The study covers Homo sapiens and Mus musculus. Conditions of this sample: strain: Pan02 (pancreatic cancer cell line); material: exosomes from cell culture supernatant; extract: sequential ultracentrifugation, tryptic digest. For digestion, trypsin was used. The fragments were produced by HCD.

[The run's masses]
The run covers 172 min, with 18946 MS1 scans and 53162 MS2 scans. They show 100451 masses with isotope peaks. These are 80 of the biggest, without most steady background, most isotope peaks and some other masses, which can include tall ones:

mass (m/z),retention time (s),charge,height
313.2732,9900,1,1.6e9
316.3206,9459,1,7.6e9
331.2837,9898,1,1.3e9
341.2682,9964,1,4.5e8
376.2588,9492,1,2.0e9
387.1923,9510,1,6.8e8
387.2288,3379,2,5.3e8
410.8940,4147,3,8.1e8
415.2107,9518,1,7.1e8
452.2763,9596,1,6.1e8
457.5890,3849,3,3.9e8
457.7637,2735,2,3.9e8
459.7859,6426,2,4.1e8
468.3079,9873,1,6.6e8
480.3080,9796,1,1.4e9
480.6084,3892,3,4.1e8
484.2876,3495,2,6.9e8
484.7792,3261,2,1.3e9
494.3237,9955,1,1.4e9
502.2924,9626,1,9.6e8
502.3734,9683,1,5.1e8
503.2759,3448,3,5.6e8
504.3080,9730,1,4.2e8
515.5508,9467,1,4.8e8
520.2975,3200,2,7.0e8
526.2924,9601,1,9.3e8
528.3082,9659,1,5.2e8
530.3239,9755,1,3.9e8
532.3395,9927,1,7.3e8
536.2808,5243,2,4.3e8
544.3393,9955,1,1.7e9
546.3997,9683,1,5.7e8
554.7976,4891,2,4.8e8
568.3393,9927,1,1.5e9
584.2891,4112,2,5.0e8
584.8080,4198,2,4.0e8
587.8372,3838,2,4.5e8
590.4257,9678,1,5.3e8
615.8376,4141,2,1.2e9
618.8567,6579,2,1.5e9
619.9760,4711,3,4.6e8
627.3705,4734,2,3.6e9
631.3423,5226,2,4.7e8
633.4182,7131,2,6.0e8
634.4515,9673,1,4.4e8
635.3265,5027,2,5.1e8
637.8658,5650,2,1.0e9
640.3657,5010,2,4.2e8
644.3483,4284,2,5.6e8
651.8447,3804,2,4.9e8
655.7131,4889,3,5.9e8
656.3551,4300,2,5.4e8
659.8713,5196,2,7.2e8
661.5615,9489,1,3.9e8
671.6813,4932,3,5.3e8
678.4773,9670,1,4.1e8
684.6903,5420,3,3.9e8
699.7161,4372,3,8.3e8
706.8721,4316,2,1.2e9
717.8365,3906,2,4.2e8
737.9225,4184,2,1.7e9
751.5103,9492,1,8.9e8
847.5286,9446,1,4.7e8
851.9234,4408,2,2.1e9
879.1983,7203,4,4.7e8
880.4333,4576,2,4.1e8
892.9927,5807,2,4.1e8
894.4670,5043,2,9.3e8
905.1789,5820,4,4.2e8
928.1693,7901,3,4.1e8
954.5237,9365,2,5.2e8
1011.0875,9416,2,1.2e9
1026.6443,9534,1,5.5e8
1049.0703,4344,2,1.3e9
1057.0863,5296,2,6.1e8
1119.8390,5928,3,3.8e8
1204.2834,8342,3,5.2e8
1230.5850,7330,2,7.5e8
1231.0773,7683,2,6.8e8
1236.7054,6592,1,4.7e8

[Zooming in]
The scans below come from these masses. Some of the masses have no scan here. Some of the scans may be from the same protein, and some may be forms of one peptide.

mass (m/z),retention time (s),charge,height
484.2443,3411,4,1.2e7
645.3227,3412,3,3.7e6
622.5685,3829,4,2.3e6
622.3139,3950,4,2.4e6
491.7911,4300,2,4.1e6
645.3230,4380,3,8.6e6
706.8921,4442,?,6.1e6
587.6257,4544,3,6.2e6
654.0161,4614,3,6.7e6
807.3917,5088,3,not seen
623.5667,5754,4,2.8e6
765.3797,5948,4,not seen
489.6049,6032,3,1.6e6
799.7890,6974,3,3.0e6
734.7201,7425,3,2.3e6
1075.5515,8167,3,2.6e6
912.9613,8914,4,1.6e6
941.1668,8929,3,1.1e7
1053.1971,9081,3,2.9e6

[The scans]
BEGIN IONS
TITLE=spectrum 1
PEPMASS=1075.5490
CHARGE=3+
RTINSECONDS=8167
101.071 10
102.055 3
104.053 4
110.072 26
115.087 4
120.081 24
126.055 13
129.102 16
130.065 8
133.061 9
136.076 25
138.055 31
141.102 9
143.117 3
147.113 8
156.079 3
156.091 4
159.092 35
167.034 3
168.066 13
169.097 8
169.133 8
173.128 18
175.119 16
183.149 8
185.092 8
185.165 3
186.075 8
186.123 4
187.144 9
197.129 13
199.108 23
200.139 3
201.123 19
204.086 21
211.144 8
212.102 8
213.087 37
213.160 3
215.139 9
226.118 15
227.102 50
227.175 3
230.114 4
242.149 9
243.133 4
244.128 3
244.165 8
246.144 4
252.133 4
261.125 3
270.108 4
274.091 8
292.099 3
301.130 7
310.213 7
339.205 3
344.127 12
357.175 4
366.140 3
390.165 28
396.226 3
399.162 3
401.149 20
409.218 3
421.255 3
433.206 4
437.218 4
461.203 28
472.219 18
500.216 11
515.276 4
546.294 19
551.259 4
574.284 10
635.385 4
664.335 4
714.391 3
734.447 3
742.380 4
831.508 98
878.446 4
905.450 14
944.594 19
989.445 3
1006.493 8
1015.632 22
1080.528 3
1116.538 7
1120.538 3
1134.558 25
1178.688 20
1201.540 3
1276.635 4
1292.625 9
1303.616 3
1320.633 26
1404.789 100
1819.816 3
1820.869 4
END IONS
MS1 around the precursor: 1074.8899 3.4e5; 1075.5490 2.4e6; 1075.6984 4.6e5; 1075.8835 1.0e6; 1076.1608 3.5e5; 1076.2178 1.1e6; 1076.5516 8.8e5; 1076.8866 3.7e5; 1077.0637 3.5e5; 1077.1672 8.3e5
Fragment matches: y1+ +R (175.119); y3+ +FV (421.255); y5+ +LT (635.385); y6+ +V (734.447); y7+ +P (831.508); y8+ +L (944.594); y9+ +A (1015.632); y10+ +Y (1178.688); y12+ +PE (1404.789); b2+ +TV (201.123); b6+ (742.380); b7+ +Y (905.450); b8+ +T (1006.493); b9+ +Q (1134.558); b10+ +W (1320.633); b15+ (1819.816); b9-H2O+ (1116.538); b10-NH3+ (1303.616); a2+ (173.128); a6+ (714.391); int(VP-CO) (169.133); int(LP-CO) (183.149); int(PD-CO) (185.092); int(VI-CO) (185.165); int(LT-CO) (187.144); int(VP) (197.129); int(PE-CO) (199.108); int(LP) (211.144); int(TQ-H2O) (212.102); int(PD) (213.087); int(VI) (213.160); int(LT) (215.139); int(PE) (227.102); int(TQ) (230.114); int(IQ) (242.149); int(YH) (301.130); int(LPV) (310.213); int(PDM) (344.127); int(PEY) (390.165); int(PDMG) (401.149); int(PEYA) (461.203); int(PDMGV) (500.216); int(PEYAL) (574.284); Q immonium (101.071); E immonium (102.055); M immonium (104.053); H immonium (110.072); F immonium (120.081); Y immonium (136.076); W immonium (159.092)
Potential peptides:
1. TVIQYHYTQWPDMGVPEYALPVLTFVR with an M+1 precursor [confident, 99%]
Protein: Receptor-type tyrosine-protein phosphatase gamma (Ptprg, Q05909)

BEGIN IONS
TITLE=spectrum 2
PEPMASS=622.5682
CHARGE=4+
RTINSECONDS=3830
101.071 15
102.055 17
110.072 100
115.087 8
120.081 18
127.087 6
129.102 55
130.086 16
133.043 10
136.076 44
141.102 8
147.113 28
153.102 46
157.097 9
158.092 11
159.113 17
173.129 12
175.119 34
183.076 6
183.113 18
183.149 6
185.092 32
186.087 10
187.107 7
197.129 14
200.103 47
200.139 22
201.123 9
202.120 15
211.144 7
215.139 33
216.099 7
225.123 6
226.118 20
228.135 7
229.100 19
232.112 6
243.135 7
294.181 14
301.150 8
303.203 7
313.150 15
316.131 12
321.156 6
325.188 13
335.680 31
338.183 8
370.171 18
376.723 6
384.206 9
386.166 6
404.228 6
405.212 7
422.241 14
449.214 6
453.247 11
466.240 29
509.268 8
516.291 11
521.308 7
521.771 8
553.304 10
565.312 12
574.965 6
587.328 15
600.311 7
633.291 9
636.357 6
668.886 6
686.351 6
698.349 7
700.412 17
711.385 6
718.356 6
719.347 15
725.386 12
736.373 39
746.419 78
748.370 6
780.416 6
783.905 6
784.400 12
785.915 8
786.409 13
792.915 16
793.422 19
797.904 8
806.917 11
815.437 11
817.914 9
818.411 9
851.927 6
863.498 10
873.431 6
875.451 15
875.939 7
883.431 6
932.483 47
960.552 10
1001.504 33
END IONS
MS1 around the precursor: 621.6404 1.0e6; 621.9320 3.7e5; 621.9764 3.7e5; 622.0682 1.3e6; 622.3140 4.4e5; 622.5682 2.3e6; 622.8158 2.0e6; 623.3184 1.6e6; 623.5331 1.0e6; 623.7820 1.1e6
Fragment matches: y1+ +R (175.119); y2+ +Y (338.183); y3+ +Q (466.240); y4+ +V (565.312); y6+ +NG (736.373); y7+ +H (873.431); y18+++ (748.370); b2+ +EL (243.135); b12++ (725.386); b13++ +Y (806.917); b14++ +H (875.451); b15++ +N (932.483); y1-NH3+ (158.092); y2-NH3+ (321.156); y3-NH3+ (449.214); y6-NH3+ (719.347); b2-H2O+ (225.123); b7-NH3++ (405.212); b11-H2O++ (636.357); b13-H2O++ (797.904); b17-H2O++ (1001.504); a1+ (102.055); a2+ (215.139); Q immonium (101.071); H immonium (110.072); C(cam) immonium (133.043); Y immonium (136.076)
Potential peptides:
1. ELANELRRPPLC(cam)YHNGVQYR with an M+2 precursor [probable, 90%]
Protein: Thrombospondin-1 (THBS1, P07996, Homo sapiens)

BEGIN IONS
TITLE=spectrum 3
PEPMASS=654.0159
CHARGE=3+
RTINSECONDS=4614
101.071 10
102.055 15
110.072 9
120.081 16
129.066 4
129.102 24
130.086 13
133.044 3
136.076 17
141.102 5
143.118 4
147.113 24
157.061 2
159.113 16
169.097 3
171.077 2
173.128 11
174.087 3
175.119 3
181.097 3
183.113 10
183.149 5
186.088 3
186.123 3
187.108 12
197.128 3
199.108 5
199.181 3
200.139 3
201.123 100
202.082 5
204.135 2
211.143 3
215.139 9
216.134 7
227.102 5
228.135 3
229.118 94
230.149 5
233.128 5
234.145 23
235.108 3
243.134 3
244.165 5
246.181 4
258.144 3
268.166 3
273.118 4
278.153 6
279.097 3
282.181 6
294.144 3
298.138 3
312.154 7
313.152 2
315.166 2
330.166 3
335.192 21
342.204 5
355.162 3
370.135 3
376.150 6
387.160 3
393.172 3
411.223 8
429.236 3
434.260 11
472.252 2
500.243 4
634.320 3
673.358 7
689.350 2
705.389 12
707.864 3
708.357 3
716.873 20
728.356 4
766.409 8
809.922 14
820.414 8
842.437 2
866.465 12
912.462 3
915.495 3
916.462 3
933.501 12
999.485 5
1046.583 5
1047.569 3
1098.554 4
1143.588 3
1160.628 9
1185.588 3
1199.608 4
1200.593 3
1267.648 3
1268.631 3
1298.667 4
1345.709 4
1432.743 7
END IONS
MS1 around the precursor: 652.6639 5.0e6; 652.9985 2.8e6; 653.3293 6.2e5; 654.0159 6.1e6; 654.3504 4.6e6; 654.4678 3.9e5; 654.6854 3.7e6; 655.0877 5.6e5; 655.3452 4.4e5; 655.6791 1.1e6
Fragment matches: y1+ +K (147.113); y2+ +S (234.145); y3+ +T (335.192); y4+ +V (434.260); y6+ +RD (705.389); y7+ +D (820.414); y8+ +L (933.501); y9+ +L (1046.583); y10+ +N (1160.628); y12+ +GQ (1345.709); y12++ (673.358); y13+ +S (1432.743); y13++ (716.873); y14++ +V (766.409); y15++ +S (809.922); y16++ +L (866.465); b2+ +VE (229.118); b3+ +L (342.204); b4+ +S (429.236); y1-H2O+ (129.102); y1-NH3+ (130.086); y2-H2O+ (216.134); y8-H2O+ (915.495); y13-H2O++ (707.864); y13-NH3++ (708.357); b4-H2O+ (411.223); a2+ (201.123); int(SV-CO) (159.113); int(SV-H2O) (169.097); int(GQ) (186.088); int(SV) (187.108); int(NL-CO) (200.139); int(EL-CO) (215.139); int(NL) (228.135); int(EL) (243.134); int(SGQ) (273.118); int(ELS-H2O) (312.154); int(ELS) (330.166); int(DRD) (387.160); int(RDVT) (472.252); int(LDRD) (500.243); Q immonium (101.071); E immonium (102.055)
Potential peptides:
1. VELSVSGQNLLDRDVTSK [confident, 99%]
Protein: Copine-2 (Cpne2, P59108)

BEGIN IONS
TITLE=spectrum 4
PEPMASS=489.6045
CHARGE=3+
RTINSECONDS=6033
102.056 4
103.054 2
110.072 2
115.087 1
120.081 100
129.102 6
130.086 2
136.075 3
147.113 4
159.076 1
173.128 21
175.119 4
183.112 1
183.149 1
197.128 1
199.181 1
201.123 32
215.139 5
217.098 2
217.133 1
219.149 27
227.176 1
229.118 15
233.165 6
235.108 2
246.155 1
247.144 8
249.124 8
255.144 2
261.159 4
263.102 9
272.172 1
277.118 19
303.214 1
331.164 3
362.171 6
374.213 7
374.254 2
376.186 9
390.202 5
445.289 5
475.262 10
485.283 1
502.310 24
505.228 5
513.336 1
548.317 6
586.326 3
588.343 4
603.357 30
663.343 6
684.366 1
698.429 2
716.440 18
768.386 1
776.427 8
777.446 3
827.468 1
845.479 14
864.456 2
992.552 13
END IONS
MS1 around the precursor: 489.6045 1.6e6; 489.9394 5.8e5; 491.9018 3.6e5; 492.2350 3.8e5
Fragment matches: y1+ +K (147.113); y2+ +R (303.214); y3+ +A (374.254); y4+ +A (445.289); y5+ +G (502.310); y6+ +T (603.357); y7+ +L (716.440); y8+ +E (845.479); y9+ +F (992.552); y12++ +FDI (684.366); b2+ +VF (247.144); b3+ +D (362.171); b7+ (864.456); y1-H2O+ (129.102); y1-NH3+ (130.086); y5-NH3+ (485.283); y6-NH3+ (586.326); y7-H2O+ (698.429); y8-H2O+ (827.468); a2+ (219.149); int(TG) (159.076); int(LT-H2O) (197.128); int(DI-CO) (201.123); int(LT) (215.139); int(DI) (229.118); int(IF-CO) (233.165); int(FD-CO) (235.108); int(FE-CO) (249.124); int(IF) (261.159); int(FD) (263.102); int(FE) (277.118); int(FDI) (376.186); int(IFE) (390.202); int(DIFE) (505.228); E immonium (102.056); F immonium (120.081)
Potential peptides:
1. VFDIFELTGAARK [confident, 99%]
Protein: Thrombospondin-1 (THBS1, P07996, Homo sapiens)

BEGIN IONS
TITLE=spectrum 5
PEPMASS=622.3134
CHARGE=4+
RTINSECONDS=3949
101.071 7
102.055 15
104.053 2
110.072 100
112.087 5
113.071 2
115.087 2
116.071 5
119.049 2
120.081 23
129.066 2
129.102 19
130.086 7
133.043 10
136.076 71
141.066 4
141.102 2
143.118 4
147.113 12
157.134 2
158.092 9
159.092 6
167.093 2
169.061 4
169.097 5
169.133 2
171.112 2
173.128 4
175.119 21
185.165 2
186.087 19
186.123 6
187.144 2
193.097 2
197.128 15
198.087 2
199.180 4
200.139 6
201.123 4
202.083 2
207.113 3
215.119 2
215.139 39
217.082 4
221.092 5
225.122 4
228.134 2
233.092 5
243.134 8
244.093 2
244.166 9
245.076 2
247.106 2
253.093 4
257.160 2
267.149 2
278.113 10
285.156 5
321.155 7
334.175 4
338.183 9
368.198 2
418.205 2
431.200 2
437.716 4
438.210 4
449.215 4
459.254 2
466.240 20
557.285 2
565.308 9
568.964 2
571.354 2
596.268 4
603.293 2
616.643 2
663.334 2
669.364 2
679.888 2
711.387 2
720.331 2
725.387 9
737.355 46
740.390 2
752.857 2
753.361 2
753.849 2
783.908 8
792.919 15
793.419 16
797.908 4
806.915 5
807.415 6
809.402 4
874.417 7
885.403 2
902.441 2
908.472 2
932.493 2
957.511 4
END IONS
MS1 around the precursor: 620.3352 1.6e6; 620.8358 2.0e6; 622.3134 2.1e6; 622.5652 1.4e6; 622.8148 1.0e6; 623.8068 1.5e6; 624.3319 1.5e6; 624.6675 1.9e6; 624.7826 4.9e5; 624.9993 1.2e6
Fragment matches: y1+ +R (175.119); y2+ +Y (338.183); y3+ +Q (466.240); y4+ +V (565.308); y6+ +N(deam)G (737.355); y7+ +H (874.417); y7++ (437.716); y12++ (752.857); b2+ +EL (243.134); b12++ (725.387); b13++ +Y (806.915); y1-NH3+ (158.092); y2-NH3+ (321.155); y3-NH3+ (449.215); y6-NH3+ (720.331); b2-H2O+ (225.122); b13-H2O++ (797.908); a1+ (102.055); a2+ (215.139); int(AN) (186.087); int(VQ-CO) (200.139); int(VQ) (228.134); int(NE) (244.093); int(HN(deam)) (253.093); int(GVQ) (285.156); Q immonium (101.071); H immonium (110.072); R-NH3 immonium (112.087); C(cam) immonium (133.043); Y immonium (136.076); y12++ 13C (753.361); b13++ 13C (807.415)
Potential peptides:
1. ELANELRRPPLC(cam)YHN(deam)GVQYR [probable, 85%]
Protein: Thrombospondin-1 (THBS1, P07996, Homo sapiens)

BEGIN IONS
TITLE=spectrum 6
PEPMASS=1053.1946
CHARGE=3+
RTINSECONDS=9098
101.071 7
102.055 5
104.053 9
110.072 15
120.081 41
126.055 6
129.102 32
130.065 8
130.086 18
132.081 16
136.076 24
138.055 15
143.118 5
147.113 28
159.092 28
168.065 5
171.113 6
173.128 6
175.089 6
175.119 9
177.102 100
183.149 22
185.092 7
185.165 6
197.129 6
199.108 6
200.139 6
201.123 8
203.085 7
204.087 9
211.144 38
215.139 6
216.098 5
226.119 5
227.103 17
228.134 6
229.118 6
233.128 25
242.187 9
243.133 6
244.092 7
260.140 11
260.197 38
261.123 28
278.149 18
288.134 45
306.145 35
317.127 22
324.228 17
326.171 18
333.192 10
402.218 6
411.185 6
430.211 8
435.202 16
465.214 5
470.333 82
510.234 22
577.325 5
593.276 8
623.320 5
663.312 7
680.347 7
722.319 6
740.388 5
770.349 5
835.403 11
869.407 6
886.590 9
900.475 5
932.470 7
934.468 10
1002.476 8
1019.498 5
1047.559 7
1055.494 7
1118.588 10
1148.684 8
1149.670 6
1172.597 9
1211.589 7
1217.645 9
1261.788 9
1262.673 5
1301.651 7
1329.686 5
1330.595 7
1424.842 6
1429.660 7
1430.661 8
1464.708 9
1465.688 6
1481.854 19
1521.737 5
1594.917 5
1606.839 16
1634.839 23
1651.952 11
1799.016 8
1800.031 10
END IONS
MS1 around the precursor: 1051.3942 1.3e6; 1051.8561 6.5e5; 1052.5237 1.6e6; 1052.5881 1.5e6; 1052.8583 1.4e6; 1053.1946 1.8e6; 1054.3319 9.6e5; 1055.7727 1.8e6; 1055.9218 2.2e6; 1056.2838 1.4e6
Fragment matches: y1+ +K (147.113); y2+ +W (333.192); y4+ +EM (593.276); y5+ +E (722.319); y6+ +L (835.403); y7+ +V (934.468); y8+ +L (1047.559); y9+ +A (1118.588); y10+ +V (1217.645); b2+ +MA (203.085); b3+ +N (317.127); b4+ +L (430.211); b12+ (1330.595); b13+ +V (1429.660); b19++ (1019.498); y1-H2O+ (129.102); y1-NH3+ (130.086); y4-H2O++ (288.134); a2+ (175.089); a4+ (402.218); int(EVP) (326.171); int(PSPE) (411.185); E immonium (102.055); M immonium (104.053); H immonium (110.072); F immonium (120.081); W immonium (159.092); b13+ 13C (1430.661)
Potential peptides:
1. MANLMGIEFHGEVPSPEVVALVLEEMWK with an M+2 precursor [confident, 99%]
Protein: Tubulin--tyrosine ligase-like protein 12 (Ttll12, Q3UDE2)

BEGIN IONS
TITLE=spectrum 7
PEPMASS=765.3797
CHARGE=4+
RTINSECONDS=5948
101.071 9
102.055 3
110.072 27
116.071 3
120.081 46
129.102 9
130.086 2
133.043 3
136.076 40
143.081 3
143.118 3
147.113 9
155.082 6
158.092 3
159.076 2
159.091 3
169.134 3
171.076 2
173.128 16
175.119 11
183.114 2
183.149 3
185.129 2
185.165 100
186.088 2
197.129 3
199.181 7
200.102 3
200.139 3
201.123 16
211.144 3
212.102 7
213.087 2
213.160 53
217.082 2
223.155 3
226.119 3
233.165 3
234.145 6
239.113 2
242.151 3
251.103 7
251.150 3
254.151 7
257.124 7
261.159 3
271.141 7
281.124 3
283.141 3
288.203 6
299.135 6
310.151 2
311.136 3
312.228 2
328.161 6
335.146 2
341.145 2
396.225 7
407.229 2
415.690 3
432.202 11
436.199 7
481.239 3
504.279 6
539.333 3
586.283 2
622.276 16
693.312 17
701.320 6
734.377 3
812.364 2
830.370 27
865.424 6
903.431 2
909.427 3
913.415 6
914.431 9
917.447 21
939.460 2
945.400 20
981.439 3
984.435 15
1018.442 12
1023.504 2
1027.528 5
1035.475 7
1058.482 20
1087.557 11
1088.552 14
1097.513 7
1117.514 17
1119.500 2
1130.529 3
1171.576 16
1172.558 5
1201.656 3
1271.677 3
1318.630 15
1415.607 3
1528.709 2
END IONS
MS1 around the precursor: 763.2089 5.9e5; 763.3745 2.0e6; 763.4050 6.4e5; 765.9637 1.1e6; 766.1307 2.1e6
Fragment matches: y1+ +R (175.119); y2+ +C(cam) (335.146); y3+ +T (436.199); y4+ +W (622.276); y5+ +A (693.312); y6+ +H (830.370); y6++ (415.690); y7+ +D (945.400); y8+ +I (1058.482); y9+ +L (1171.576); y9++ (586.283); y10+ +F (1318.630); y14++ (865.424); b2+ +VI (213.160); b3+ +V (312.228); y1-NH3+ (158.092); y6-H2O+ (812.364); y15-NH3++ (914.431); a2+ (185.165); int(VT-CO) (173.128); int(VT-H2O) (183.114); int(VT) (201.123); int(PN) (212.102); int(DP) (213.087); int(SE) (217.082); int(IF-CO) (233.165); int(IF) (261.159); int(PNS-H2O) (281.124); int(PNS) (299.135); E immonium (102.055); H immonium (110.072); F immonium (120.081); C(cam) immonium (133.043); W immonium (159.091)
Potential peptides:
1. VIVTSESGVRADDPNSIFLIDHAWTC(cam)R [confident, 99%]
Protein: Tubulin--tyrosine ligase-like protein 12 (Ttll12, Q3UDE2)

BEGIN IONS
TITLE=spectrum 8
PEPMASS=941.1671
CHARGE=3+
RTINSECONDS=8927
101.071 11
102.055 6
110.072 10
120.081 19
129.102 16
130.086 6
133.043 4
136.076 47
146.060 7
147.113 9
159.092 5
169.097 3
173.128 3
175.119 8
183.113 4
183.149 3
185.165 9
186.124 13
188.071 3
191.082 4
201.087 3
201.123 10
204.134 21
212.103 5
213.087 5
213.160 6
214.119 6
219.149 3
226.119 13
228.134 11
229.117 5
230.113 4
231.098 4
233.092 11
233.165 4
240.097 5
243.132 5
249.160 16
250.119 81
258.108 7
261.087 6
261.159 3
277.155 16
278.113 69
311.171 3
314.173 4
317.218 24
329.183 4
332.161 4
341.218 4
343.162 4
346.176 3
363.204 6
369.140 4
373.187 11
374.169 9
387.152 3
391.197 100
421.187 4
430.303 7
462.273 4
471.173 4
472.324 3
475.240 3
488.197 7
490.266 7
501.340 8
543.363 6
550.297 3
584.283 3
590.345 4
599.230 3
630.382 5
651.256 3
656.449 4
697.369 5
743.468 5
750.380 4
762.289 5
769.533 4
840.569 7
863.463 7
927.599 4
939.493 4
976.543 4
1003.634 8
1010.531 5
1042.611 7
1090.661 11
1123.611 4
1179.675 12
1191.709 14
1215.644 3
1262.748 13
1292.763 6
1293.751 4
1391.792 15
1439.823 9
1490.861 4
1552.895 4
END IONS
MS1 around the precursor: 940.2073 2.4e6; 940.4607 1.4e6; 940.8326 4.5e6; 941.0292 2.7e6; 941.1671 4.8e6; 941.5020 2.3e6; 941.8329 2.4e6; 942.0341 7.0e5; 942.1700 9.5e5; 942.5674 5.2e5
Fragment matches: y1+ +K (147.113); y2+ +G (204.134); y3+ +L (317.218); y4+ +I (430.303); y5+ +A (501.340); y6+ +E (630.382); y7+ +L (743.468); y10+ +DAL (1042.611); y11+ +H (1179.675); y11++ (590.345); y12+ +I (1292.763); y13+ +F (1439.823); y14+ +I (1552.895); y21++ (1215.644); b2+ +NY (278.113); b3+ +L (391.197); b4+ +V (490.266); y1-H2O+ (129.102); y1-NH3+ (130.086); y2-H2O+ (186.124); b2-NH3+ (261.087); b3-H2O+ (373.187); b3-NH3+ (374.169); a2+ (250.119); a3+ (363.204); a4+ (462.273); int(LV-CO) (185.165); int(EA) (201.087); int(QT-H2O) (212.103); int(TE-H2O) (213.087); int(LV) (213.160); int(VQ) (228.134); int(QT) (230.113); int(TE) (231.098); int(IF-CO) (233.165); int(EQ-H2O) (240.097); int(LE) (243.132); int(YL-CO) (249.160); int(EQ) (258.108); int(IF) (261.159); int(YL) (277.155); int(VQT-H2O) (311.171); int(LEA) (314.173); int(VQT) (329.183); int(LVQ) (341.218); int(EEQ-H2O) (369.140); int(EEQ) (387.152); int(QTEE) (488.197); Q immonium (101.071); E immonium (102.055); H immonium (110.072); F immonium (120.081); Y immonium (136.076)
Potential peptides:
1. NYLVQTEEQYIFIHDALLEAILGK with an M+1 precursor [confident, 99%]
Protein: Receptor-type tyrosine-protein phosphatase gamma (Ptprg, Q05909)

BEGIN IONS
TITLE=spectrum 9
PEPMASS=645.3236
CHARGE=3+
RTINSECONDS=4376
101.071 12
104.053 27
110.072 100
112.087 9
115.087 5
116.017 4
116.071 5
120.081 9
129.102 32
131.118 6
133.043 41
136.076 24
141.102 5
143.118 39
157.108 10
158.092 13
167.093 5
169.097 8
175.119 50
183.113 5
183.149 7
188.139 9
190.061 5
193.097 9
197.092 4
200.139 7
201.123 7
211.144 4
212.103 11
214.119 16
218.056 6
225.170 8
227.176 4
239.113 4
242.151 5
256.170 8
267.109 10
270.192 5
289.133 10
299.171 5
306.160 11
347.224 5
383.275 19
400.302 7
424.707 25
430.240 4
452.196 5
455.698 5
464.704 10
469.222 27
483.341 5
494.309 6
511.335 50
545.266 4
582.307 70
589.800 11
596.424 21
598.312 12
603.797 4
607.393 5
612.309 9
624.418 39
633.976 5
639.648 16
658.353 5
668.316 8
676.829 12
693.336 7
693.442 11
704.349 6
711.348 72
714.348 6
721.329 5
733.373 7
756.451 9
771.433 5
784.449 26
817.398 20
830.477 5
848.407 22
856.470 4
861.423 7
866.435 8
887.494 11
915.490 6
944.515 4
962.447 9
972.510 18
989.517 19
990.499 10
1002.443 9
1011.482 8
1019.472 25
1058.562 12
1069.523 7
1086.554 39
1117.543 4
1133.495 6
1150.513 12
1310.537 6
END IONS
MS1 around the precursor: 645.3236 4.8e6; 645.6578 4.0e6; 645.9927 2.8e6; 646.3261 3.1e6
Fragment matches: y1+ +R (175.119); y2+ +M (306.160); y3+ +Y (469.222); y4+ +L (582.307); y5+ +E (711.348); y6+ +H (848.407); y6++ (424.707); y7+ +N (962.447); y8+ +G (1019.472); y9+ +M (1150.513); y10+ +C(cam) (1310.537); b2+ +RI (270.192); b3+ +L (383.275); b4+ +Q (511.335); b4++ (256.170); b5+ +L (624.418); b6+ +C(cam) (784.449); b7+ +M (915.490); b8+ +G (972.510); b9+ +N (1086.554); b10++ +H (612.309); b11++ +E (676.829); b12++ +L (733.373); y1-H2O+ (157.108); y1-NH3+ (158.092); y2-NH3+ (289.133); y3-NH3+ (452.196); y5-H2O+ (693.336); y8-NH3+ (1002.443); y9-NH3+ (1133.495); b4-NH3+ (494.309); b5-NH3+ (607.393); b9-NH3+ (1069.523); b10-NH3++ (603.797); b11-NH3++ (668.316); a4+ (483.341); a5+ (596.424); a6+ (756.451); a7+ (887.494); a8+ (944.515); a9+ (1058.562); precursor-NH3+++ (639.648); int(IL) (227.176); int(HE-CO) (239.113); int(LQ) (242.151); int(HE) (267.109); Q immonium (101.071); M immonium (104.053); H immonium (110.072); R-NH3 immonium (112.087); C(cam) immonium (133.043); Y immonium (136.076)
Potential peptides:
1. RILQLC(cam)MGNHELYMR [confident, 99%]
Protein: Ezrin (Ezr, P26040)

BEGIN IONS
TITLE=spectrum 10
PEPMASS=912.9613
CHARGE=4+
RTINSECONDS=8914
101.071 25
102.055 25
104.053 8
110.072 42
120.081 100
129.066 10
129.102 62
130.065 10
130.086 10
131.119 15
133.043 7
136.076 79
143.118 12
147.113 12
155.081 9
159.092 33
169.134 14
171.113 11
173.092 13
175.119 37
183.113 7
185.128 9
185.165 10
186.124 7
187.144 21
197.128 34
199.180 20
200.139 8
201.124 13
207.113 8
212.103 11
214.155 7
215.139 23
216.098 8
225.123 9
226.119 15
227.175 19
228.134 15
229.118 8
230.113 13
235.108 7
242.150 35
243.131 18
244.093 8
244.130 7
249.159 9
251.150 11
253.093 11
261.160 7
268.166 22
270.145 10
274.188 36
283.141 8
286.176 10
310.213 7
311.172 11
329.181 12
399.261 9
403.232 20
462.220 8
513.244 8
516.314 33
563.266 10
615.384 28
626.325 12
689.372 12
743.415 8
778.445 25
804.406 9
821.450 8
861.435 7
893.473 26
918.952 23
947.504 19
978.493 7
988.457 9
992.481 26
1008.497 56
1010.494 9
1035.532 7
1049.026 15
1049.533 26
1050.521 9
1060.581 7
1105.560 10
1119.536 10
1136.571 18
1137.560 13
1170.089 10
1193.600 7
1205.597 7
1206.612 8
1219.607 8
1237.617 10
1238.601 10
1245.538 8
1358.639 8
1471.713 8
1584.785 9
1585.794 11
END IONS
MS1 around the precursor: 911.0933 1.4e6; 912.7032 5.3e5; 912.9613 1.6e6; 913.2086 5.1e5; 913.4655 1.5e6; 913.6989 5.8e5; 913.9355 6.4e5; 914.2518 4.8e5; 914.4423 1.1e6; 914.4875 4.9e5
Fragment matches: y1+ +R (175.119); y2+ +V (274.188); y3+ +E (403.232); y4+ +L (516.314); y5+ +V (615.384); y6+ +Y (778.445); y7+ +D (893.473); y8+ +D (1008.497); y9+ +Q (1136.571); y10+ +T (1237.617); b8+ (988.457); b10+ +EQ (1245.538); b11+ +I (1358.639); b12+ +I (1471.713); b13+ +I (1584.785); b14++ +H (861.435); b15++ +D (918.952); b16++ +F (992.481); b17++ +I (1049.026); b18++ +L (1105.560); b19++ +E (1170.089); b20++ +A (1205.597); y9-NH3+ (1119.536); y10-H2O+ (1219.607); int(AT-H2O) (155.081); int(AT) (173.092); int(LS-H2O) (183.113); int(II-CO) (199.180); int(LS) (201.124); int(TQ-H2O) (212.103); int(QI-CO) (214.155); int(NE-CO) (216.098); int(II) (227.175); int(EV) (229.118); int(TQ) (230.113); int(QI) (242.150); int(NE) (244.093); int(IH) (251.150); int(HD) (253.093); int(FI) (261.160); int(IHDF) (513.244); Q immonium (101.071); E immonium (102.055); H immonium (110.072); F immonium (120.081); C(cam) immonium (133.043); Y immonium (136.076); b17++ 13C (1049.533); b13+ 13C (1585.794)
Potential peptides:
1. DRLC(cam)LSNEEQIIIHDFILEATQDDYVLEVR with an M+2 precursor [confident, 98%]
Protein: Receptor-type tyrosine-protein phosphatase gamma (Ptprg, Q05909)

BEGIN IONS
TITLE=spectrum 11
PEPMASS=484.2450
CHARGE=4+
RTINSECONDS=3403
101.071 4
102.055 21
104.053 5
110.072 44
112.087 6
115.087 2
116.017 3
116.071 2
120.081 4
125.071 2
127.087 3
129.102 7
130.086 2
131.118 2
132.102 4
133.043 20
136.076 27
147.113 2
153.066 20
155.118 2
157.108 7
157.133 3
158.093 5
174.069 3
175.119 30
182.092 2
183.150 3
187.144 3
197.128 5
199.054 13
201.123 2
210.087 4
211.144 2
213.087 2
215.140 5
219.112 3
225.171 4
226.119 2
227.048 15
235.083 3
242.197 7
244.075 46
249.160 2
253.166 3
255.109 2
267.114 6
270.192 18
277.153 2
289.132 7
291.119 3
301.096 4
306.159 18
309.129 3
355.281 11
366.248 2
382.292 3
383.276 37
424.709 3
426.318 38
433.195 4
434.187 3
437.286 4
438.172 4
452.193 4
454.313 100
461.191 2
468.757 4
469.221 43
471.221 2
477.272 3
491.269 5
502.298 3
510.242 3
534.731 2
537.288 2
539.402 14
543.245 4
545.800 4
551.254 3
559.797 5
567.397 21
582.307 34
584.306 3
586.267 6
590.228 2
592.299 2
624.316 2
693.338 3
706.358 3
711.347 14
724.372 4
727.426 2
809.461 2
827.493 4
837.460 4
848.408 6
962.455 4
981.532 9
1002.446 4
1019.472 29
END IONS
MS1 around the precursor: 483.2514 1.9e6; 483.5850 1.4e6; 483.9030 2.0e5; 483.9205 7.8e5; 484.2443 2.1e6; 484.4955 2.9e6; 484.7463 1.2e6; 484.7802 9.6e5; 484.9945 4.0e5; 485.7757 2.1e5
Same neutral mass as scan 9, in a different charge state, but 16 min earlier. The peaks in common include that scan's y2+, y3+, y4+, y5+, y6+, y6++, y7+ and y8+.
Fragment matches: y1+ +R (175.119); y2+ +M (306.159); y3+ +Y (469.221); y4+ +L (582.307); y5+ +E (711.347); y6+ +H (848.408); y6++ (424.709); y7+ +N (962.455); y8+ +G (1019.472); y8++ (510.242); b2+ +RI (270.192); b3+ +L (383.276); y1-H2O+ (157.108); y1-NH3+ (158.093); y2-NH3+ (289.132); y3-NH3+ (452.193); y5-H2O+ (693.338); y8-NH3+ (1002.446); b2-NH3+ (253.166); b2-NH3++ (127.087); b3-NH3+ (366.248); b12-H2O++ (724.372); a2+ (242.197); a3+ (355.281); int(LY-CO) (249.160); int(LY) (277.153); int(GNH) (309.129); int(GNHE) (438.172); Q immonium (101.071); E immonium (102.055); M immonium (104.053); H immonium (110.072); R-NH3 immonium (112.087); C(cam) immonium (133.043); Y immonium (136.076)
Potential peptides:
1. RILQLC(cam)MGNHELYMR [confident, 99%]
Protein: Ezrin (Ezr, P26040)

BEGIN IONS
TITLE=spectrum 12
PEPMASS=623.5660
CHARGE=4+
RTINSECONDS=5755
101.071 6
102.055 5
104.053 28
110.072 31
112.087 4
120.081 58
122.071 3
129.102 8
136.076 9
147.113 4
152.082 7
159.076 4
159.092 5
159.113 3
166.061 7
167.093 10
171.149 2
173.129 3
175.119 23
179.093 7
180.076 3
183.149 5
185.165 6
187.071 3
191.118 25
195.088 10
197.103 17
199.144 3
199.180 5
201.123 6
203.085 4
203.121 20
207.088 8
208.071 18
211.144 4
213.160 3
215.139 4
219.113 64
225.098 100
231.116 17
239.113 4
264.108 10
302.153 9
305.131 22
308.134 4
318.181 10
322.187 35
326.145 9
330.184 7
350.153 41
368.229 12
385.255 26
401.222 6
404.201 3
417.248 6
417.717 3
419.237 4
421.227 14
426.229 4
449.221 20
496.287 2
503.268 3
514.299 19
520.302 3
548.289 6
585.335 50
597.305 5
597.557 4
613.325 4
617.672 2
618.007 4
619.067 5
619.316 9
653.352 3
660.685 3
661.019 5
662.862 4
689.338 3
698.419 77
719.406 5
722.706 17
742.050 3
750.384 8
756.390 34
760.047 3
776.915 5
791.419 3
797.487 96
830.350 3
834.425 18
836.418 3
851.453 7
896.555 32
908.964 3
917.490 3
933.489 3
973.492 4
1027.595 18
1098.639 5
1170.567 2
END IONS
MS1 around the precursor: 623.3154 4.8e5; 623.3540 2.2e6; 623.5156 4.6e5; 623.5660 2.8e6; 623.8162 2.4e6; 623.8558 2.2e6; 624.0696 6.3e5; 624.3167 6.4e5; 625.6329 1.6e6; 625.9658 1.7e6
Fragment matches: y1+ +R (175.119); y2+ +F (322.187); y6+ (851.453); y6++ (426.229); y9++ +QFV (613.325); y10++ +V (662.862); y11++ +I (719.406); y12++ +D (776.915); y15+++ +AAR (617.672); y16+++ +E (660.685); y18+++ +GE (722.706); y19+++ +T (756.390); b2+ +SH (225.098); b3+ +T (326.145); y6-NH3+ (834.425); y6-NH3++ (417.717); y7-NH3+ (933.489); y15-NH3++ (917.490); b2-H2O+ (207.088); b3-H2O+ (308.134); a2+ (197.103); precursor-H2O++++ (619.067); precursor-NH3++++ (619.316); Q immonium (101.071); E immonium (102.055); H immonium (110.072); R-NH3 immonium (112.087); F immonium (120.081); y15+++ 13C (618.007); y16+++ 13C (661.019)
Potential peptides:
1. SHTGEEAARDIVQFVPFREFR [confident, 99%]
Protein: Copine-2 (Cpne2, P59108)
Further peaks fit a co-eluting peptide: FAMVVIAEPLR [z=2] - b2+ (219.113); b3+ (350.153); y3+ (385.255); b4+ (449.221); y4+ (514.299); b5+ (548.289); y5+ (585.335); y6+ (698.419); y7+ (797.487); y8+ (896.555); y9+ (1027.595); y10+ (1098.639)

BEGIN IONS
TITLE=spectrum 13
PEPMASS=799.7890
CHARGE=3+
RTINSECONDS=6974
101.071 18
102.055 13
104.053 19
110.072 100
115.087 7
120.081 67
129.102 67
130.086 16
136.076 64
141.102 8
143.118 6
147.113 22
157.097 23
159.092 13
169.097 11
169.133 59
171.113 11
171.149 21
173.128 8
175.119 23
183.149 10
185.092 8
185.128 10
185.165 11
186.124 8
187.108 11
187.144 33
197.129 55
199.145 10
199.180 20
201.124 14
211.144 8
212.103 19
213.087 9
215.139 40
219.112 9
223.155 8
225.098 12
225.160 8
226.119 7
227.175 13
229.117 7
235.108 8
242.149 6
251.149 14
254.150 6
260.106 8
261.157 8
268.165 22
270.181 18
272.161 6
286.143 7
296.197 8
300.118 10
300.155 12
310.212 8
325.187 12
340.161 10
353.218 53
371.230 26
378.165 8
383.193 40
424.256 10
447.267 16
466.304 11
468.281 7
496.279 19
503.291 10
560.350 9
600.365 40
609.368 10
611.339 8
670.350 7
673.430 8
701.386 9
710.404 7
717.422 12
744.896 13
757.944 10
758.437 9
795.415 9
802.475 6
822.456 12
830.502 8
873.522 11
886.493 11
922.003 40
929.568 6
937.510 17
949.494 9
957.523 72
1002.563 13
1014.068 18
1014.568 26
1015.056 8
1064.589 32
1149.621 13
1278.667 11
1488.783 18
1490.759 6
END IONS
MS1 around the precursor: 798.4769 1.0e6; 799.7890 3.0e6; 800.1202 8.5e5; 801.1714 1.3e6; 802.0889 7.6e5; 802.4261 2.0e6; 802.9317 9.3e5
Fragment matches: y1+ +R (175.119); y5+ (503.291); y7+ +TL (717.422); y8+ +I (830.502); y9+ +V (929.568); y11++ +NR (600.365); y13++ +SD (701.386); y14++ +L (757.944); y15++ +E (822.456); y16++ +Q (886.493); y17++ +A (922.003); y18++ +A (957.523); y19++ +I (1014.068); y20++ +T (1064.589); b2+ +GV (157.097); b3+ +I (270.181); b4+ +T (371.230); b4-H2O+ (353.218); b5-H2O+ (466.304); a2+ (129.102); int(LAG) (242.149); int(SLA-H2O) (254.150); int(SLA) (272.161); Q immonium (101.071); E immonium (102.055); y19++ 13C (1014.568)
Potential peptides:
1. GVITIAAQELSDNRVITLSLAGR [confident, 99%]
Protein: Copine-2 (Cpne2, P59108)

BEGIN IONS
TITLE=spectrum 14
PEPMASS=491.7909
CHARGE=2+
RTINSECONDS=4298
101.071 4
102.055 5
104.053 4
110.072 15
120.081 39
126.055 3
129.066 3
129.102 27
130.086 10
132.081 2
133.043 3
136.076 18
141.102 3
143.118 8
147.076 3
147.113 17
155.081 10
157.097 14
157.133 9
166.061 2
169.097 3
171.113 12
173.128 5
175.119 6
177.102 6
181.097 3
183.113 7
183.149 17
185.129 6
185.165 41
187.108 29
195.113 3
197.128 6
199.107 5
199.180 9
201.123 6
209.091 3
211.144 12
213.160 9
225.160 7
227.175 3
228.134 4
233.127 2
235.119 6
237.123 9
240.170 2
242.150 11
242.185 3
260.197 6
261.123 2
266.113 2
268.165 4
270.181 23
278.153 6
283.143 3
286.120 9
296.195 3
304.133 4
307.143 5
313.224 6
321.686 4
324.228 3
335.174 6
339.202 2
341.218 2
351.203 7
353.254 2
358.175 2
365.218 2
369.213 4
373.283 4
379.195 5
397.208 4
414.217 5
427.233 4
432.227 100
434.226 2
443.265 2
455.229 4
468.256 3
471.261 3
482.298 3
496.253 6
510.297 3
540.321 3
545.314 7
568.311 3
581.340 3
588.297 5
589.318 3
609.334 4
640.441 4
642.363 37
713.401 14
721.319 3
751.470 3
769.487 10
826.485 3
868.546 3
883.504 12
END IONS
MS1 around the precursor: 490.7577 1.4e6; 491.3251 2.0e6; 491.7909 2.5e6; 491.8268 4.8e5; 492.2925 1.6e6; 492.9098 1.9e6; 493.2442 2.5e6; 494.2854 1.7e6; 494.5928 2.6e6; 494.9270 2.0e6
Fragment matches: y1+ +K (147.113); y2+ +M (278.153); y3+ +G (335.174); y4+ +P (432.227); y5+ +L (545.314); y6+ +P (642.363); y6++ (321.686); y7+ +A (713.401); y8+ +L (826.485); y9+ +G (883.504); b2+ +VG (157.097); b3+ +L (270.181); b4+ +A (341.218); y1-NH3+ (130.086); y2-NH3+ (261.123); y4-H2O+ (414.217); a2+ (129.102); a3+ (242.185); a4+ (313.224); int(GLA) (242.150); int(LPG) (268.165); int(PGM) (286.120); int(GLAP) (339.202); int(PLPG) (365.218); M immonium (104.053)
Potential peptides:
1. VGLAPLPGMK [confident, 99%]
Protein: Receptor-type tyrosine-protein phosphatase gamma (Ptprg, Q05909)

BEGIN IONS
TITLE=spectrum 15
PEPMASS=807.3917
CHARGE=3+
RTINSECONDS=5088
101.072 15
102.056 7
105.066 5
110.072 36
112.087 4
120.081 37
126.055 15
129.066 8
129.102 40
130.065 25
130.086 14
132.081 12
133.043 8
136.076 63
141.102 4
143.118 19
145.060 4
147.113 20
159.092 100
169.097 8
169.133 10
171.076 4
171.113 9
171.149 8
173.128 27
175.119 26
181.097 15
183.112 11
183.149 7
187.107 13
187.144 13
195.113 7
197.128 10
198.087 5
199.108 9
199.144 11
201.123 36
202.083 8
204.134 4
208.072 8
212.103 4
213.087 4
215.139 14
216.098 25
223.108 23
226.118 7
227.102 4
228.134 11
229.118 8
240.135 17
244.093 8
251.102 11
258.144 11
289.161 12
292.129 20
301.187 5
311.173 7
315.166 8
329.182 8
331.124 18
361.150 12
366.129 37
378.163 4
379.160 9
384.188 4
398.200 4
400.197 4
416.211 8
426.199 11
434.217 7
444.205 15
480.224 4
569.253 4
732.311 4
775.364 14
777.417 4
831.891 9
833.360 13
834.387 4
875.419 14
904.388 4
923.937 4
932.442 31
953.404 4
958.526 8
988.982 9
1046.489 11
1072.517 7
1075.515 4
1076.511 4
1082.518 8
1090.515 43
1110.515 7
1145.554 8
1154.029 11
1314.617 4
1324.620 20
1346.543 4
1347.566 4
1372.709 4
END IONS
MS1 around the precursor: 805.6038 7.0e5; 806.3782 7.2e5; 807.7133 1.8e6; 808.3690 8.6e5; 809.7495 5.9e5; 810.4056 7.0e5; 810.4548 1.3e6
Fragment matches: y1+ +R (175.119); y2+ +N (289.161); y13++ (775.364); y14++ +I (831.891); y15++ +S (875.419); y16++ +N (932.442); y17++ +I (988.982); y18++ +D (1046.489); y20++ +GA (1110.515); y21++ +S (1154.029); b2+ +IS (201.123); b3+ +G (258.144); b4+ +A (329.182); b5+ +D (444.205); y3-H2O+ (400.197); y16-NH3++ (923.937); b2-H2O+ (183.112); b3-H2O+ (240.135); b4-H2O+ (311.173); b5-H2O+ (426.199); a2+ (173.128); a4+ (301.187); a5+ (416.211); int(SGA-H2O) (198.087); int(SGA) (216.098); int(GAD) (244.093); int(INS) (315.166); int(SGAD) (331.124); int(SIC(cam)) (361.150); Q immonium (101.072); E immonium (102.056); R-NH3 immonium (112.087); C(cam) immonium (133.043)
Potential peptides:
1. ISGADINSIC(cam)QESGMLAVRENR [confident, 99%]
Protein: 26S proteasome regulatory subunit 6B (Psmc4, P54775)

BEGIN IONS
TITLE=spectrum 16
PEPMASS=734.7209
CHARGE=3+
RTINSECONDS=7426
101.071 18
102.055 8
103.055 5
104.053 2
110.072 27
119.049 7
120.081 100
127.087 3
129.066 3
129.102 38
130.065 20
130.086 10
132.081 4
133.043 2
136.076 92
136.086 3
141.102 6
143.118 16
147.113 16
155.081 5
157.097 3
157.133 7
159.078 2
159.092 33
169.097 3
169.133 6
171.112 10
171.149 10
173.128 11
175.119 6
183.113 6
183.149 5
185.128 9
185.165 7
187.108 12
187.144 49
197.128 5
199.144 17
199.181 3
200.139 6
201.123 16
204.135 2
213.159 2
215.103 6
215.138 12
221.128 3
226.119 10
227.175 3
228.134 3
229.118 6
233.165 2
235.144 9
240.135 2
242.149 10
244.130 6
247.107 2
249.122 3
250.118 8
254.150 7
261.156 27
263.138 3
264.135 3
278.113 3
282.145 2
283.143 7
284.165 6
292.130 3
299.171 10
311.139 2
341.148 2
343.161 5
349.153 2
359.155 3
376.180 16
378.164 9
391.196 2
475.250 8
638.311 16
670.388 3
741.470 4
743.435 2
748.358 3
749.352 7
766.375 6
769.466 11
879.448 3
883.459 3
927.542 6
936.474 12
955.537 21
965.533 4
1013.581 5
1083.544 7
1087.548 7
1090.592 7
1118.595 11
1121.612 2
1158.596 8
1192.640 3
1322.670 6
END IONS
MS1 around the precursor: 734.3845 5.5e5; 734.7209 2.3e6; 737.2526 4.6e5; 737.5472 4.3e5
Fragment matches: y1+ +K (147.113); y2+ +N (261.156); y3+ +D (376.180); y4+ +V (475.250); y5+ +Y (638.311); y6+ +Q (766.375); y7+ +L (879.448); y8+ +G (936.474); y9+ +F (1083.544); b2+ +TI (215.138); b6+ (670.388); b7+ +V (769.466); b8+ +W (955.537); b9+ +Y (1118.595); b11+ +FG (1322.670); y1-H2O+ (129.102); y1-NH3+ (130.086); y2-NH3+ (244.130); y3-NH3+ (359.155); y6-H2O+ (748.358); y6-NH3+ (749.352); b2-H2O+ (197.128); b3-H2O+ (254.150); a2+ (187.144); a8+ (927.542); int(IG-CO) (143.118); int(IG) (171.112); int(VD-CO) (187.108); int(EV-CO) (201.123); int(VD) (215.103); int(EV) (229.118); int(YV-CO) (235.144); int(LQ) (242.149); int(YV) (263.138); int(QY-CO) (264.135); int(YF-CO) (283.143); int(QY) (292.130); int(GLQ) (299.171); int(YF) (311.139); int(YVD) (378.164); int(QYV) (391.196); Q immonium (101.071); E immonium (102.055); F immonium (120.081); Y immonium (136.076); W immonium (159.092)
Potential peptides:
1. TIGLREVWYFGLQYVDNK with an M+1 precursor [confident, 99%]
Protein: Ezrin (Ezr, P26040)

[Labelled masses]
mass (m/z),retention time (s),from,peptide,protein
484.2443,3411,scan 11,RILQLC(cam)MGNHELYMR,Ezr
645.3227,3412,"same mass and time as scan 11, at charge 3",RILQLC(cam)MGNHELYMR,Ezr
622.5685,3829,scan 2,ELANELRRPPLC(cam)YHNGVQYR with an M+2 precursor,THBS1
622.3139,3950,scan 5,ELANELRRPPLC(cam)YHN(deam)GVQYR,THBS1
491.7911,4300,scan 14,VGLAPLPGMK,Ptprg
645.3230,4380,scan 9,RILQLC(cam)MGNHELYMR,Ezr
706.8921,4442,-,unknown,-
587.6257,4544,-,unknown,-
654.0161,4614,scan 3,VELSVSGQNLLDRDVTSK,Cpne2
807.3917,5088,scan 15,ISGADINSIC(cam)QESGMLAVRENR,Psmc4
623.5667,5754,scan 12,SHTGEEAARDIVQFVPFREFR,Cpne2
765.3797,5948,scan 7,VIVTSESGVRADDPNSIFLIDHAWTC(cam)R,Ttll12
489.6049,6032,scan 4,VFDIFELTGAARK,THBS1
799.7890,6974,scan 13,GVITIAAQELSDNRVITLSLAGR,Cpne2
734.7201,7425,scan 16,TIGLREVWYFGLQYVDNK with an M+1 precursor,Ezr
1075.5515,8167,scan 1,TVIQYHYTQWPDMGVPEYALPVLTFVR with an M+1 precursor,Ptprg
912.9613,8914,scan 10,DRLC(cam)LSNEEQIIIHDFILEATQDDYVLEVR with an M+2 precursor,Ptprg
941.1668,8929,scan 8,NYLVQTEEQYIFIHDALLEAILGK with an M+1 precursor,Ptprg
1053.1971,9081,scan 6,MANLMGIEFHGEVPSPEVVALVLEEMWK with an M+2 precursor,Ttll12

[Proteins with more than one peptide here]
- Scans 1, 8, 10 and 14: 4 peptides of Receptor-type tyrosine-protein phosphatase gamma (Ptprg, Q05909). These scans cover residues 1014-1040, 1097-1120, 1189-1198 and 1280-1309 of its 1442 residues.
- Scans 2, 4 and 5: 2 peptides of Thrombospondin-1 (THBS1, P07996, Homo sapiens). These scans cover residues 30-42 and 307-326 of its 1170 residues.
- Scans 3, 12 and 13: 3 peptides of Copine-2 (Cpne2, P59108). These scans cover residues 26-43, 142-164 and 492-512 of its 548 residues.
- Scans 6 and 7: 2 peptides of Tubulin--tyrosine ligase-like protein 12 (Ttll12, Q3UDE2). These scans cover residues 96-122 and 140-167 of its 639 residues.
- Scans 9, 11 and 16: 2 peptides of Ezrin (Ezr, P26040). These scans cover residues 36-53 and 279-293 of its 586 residues.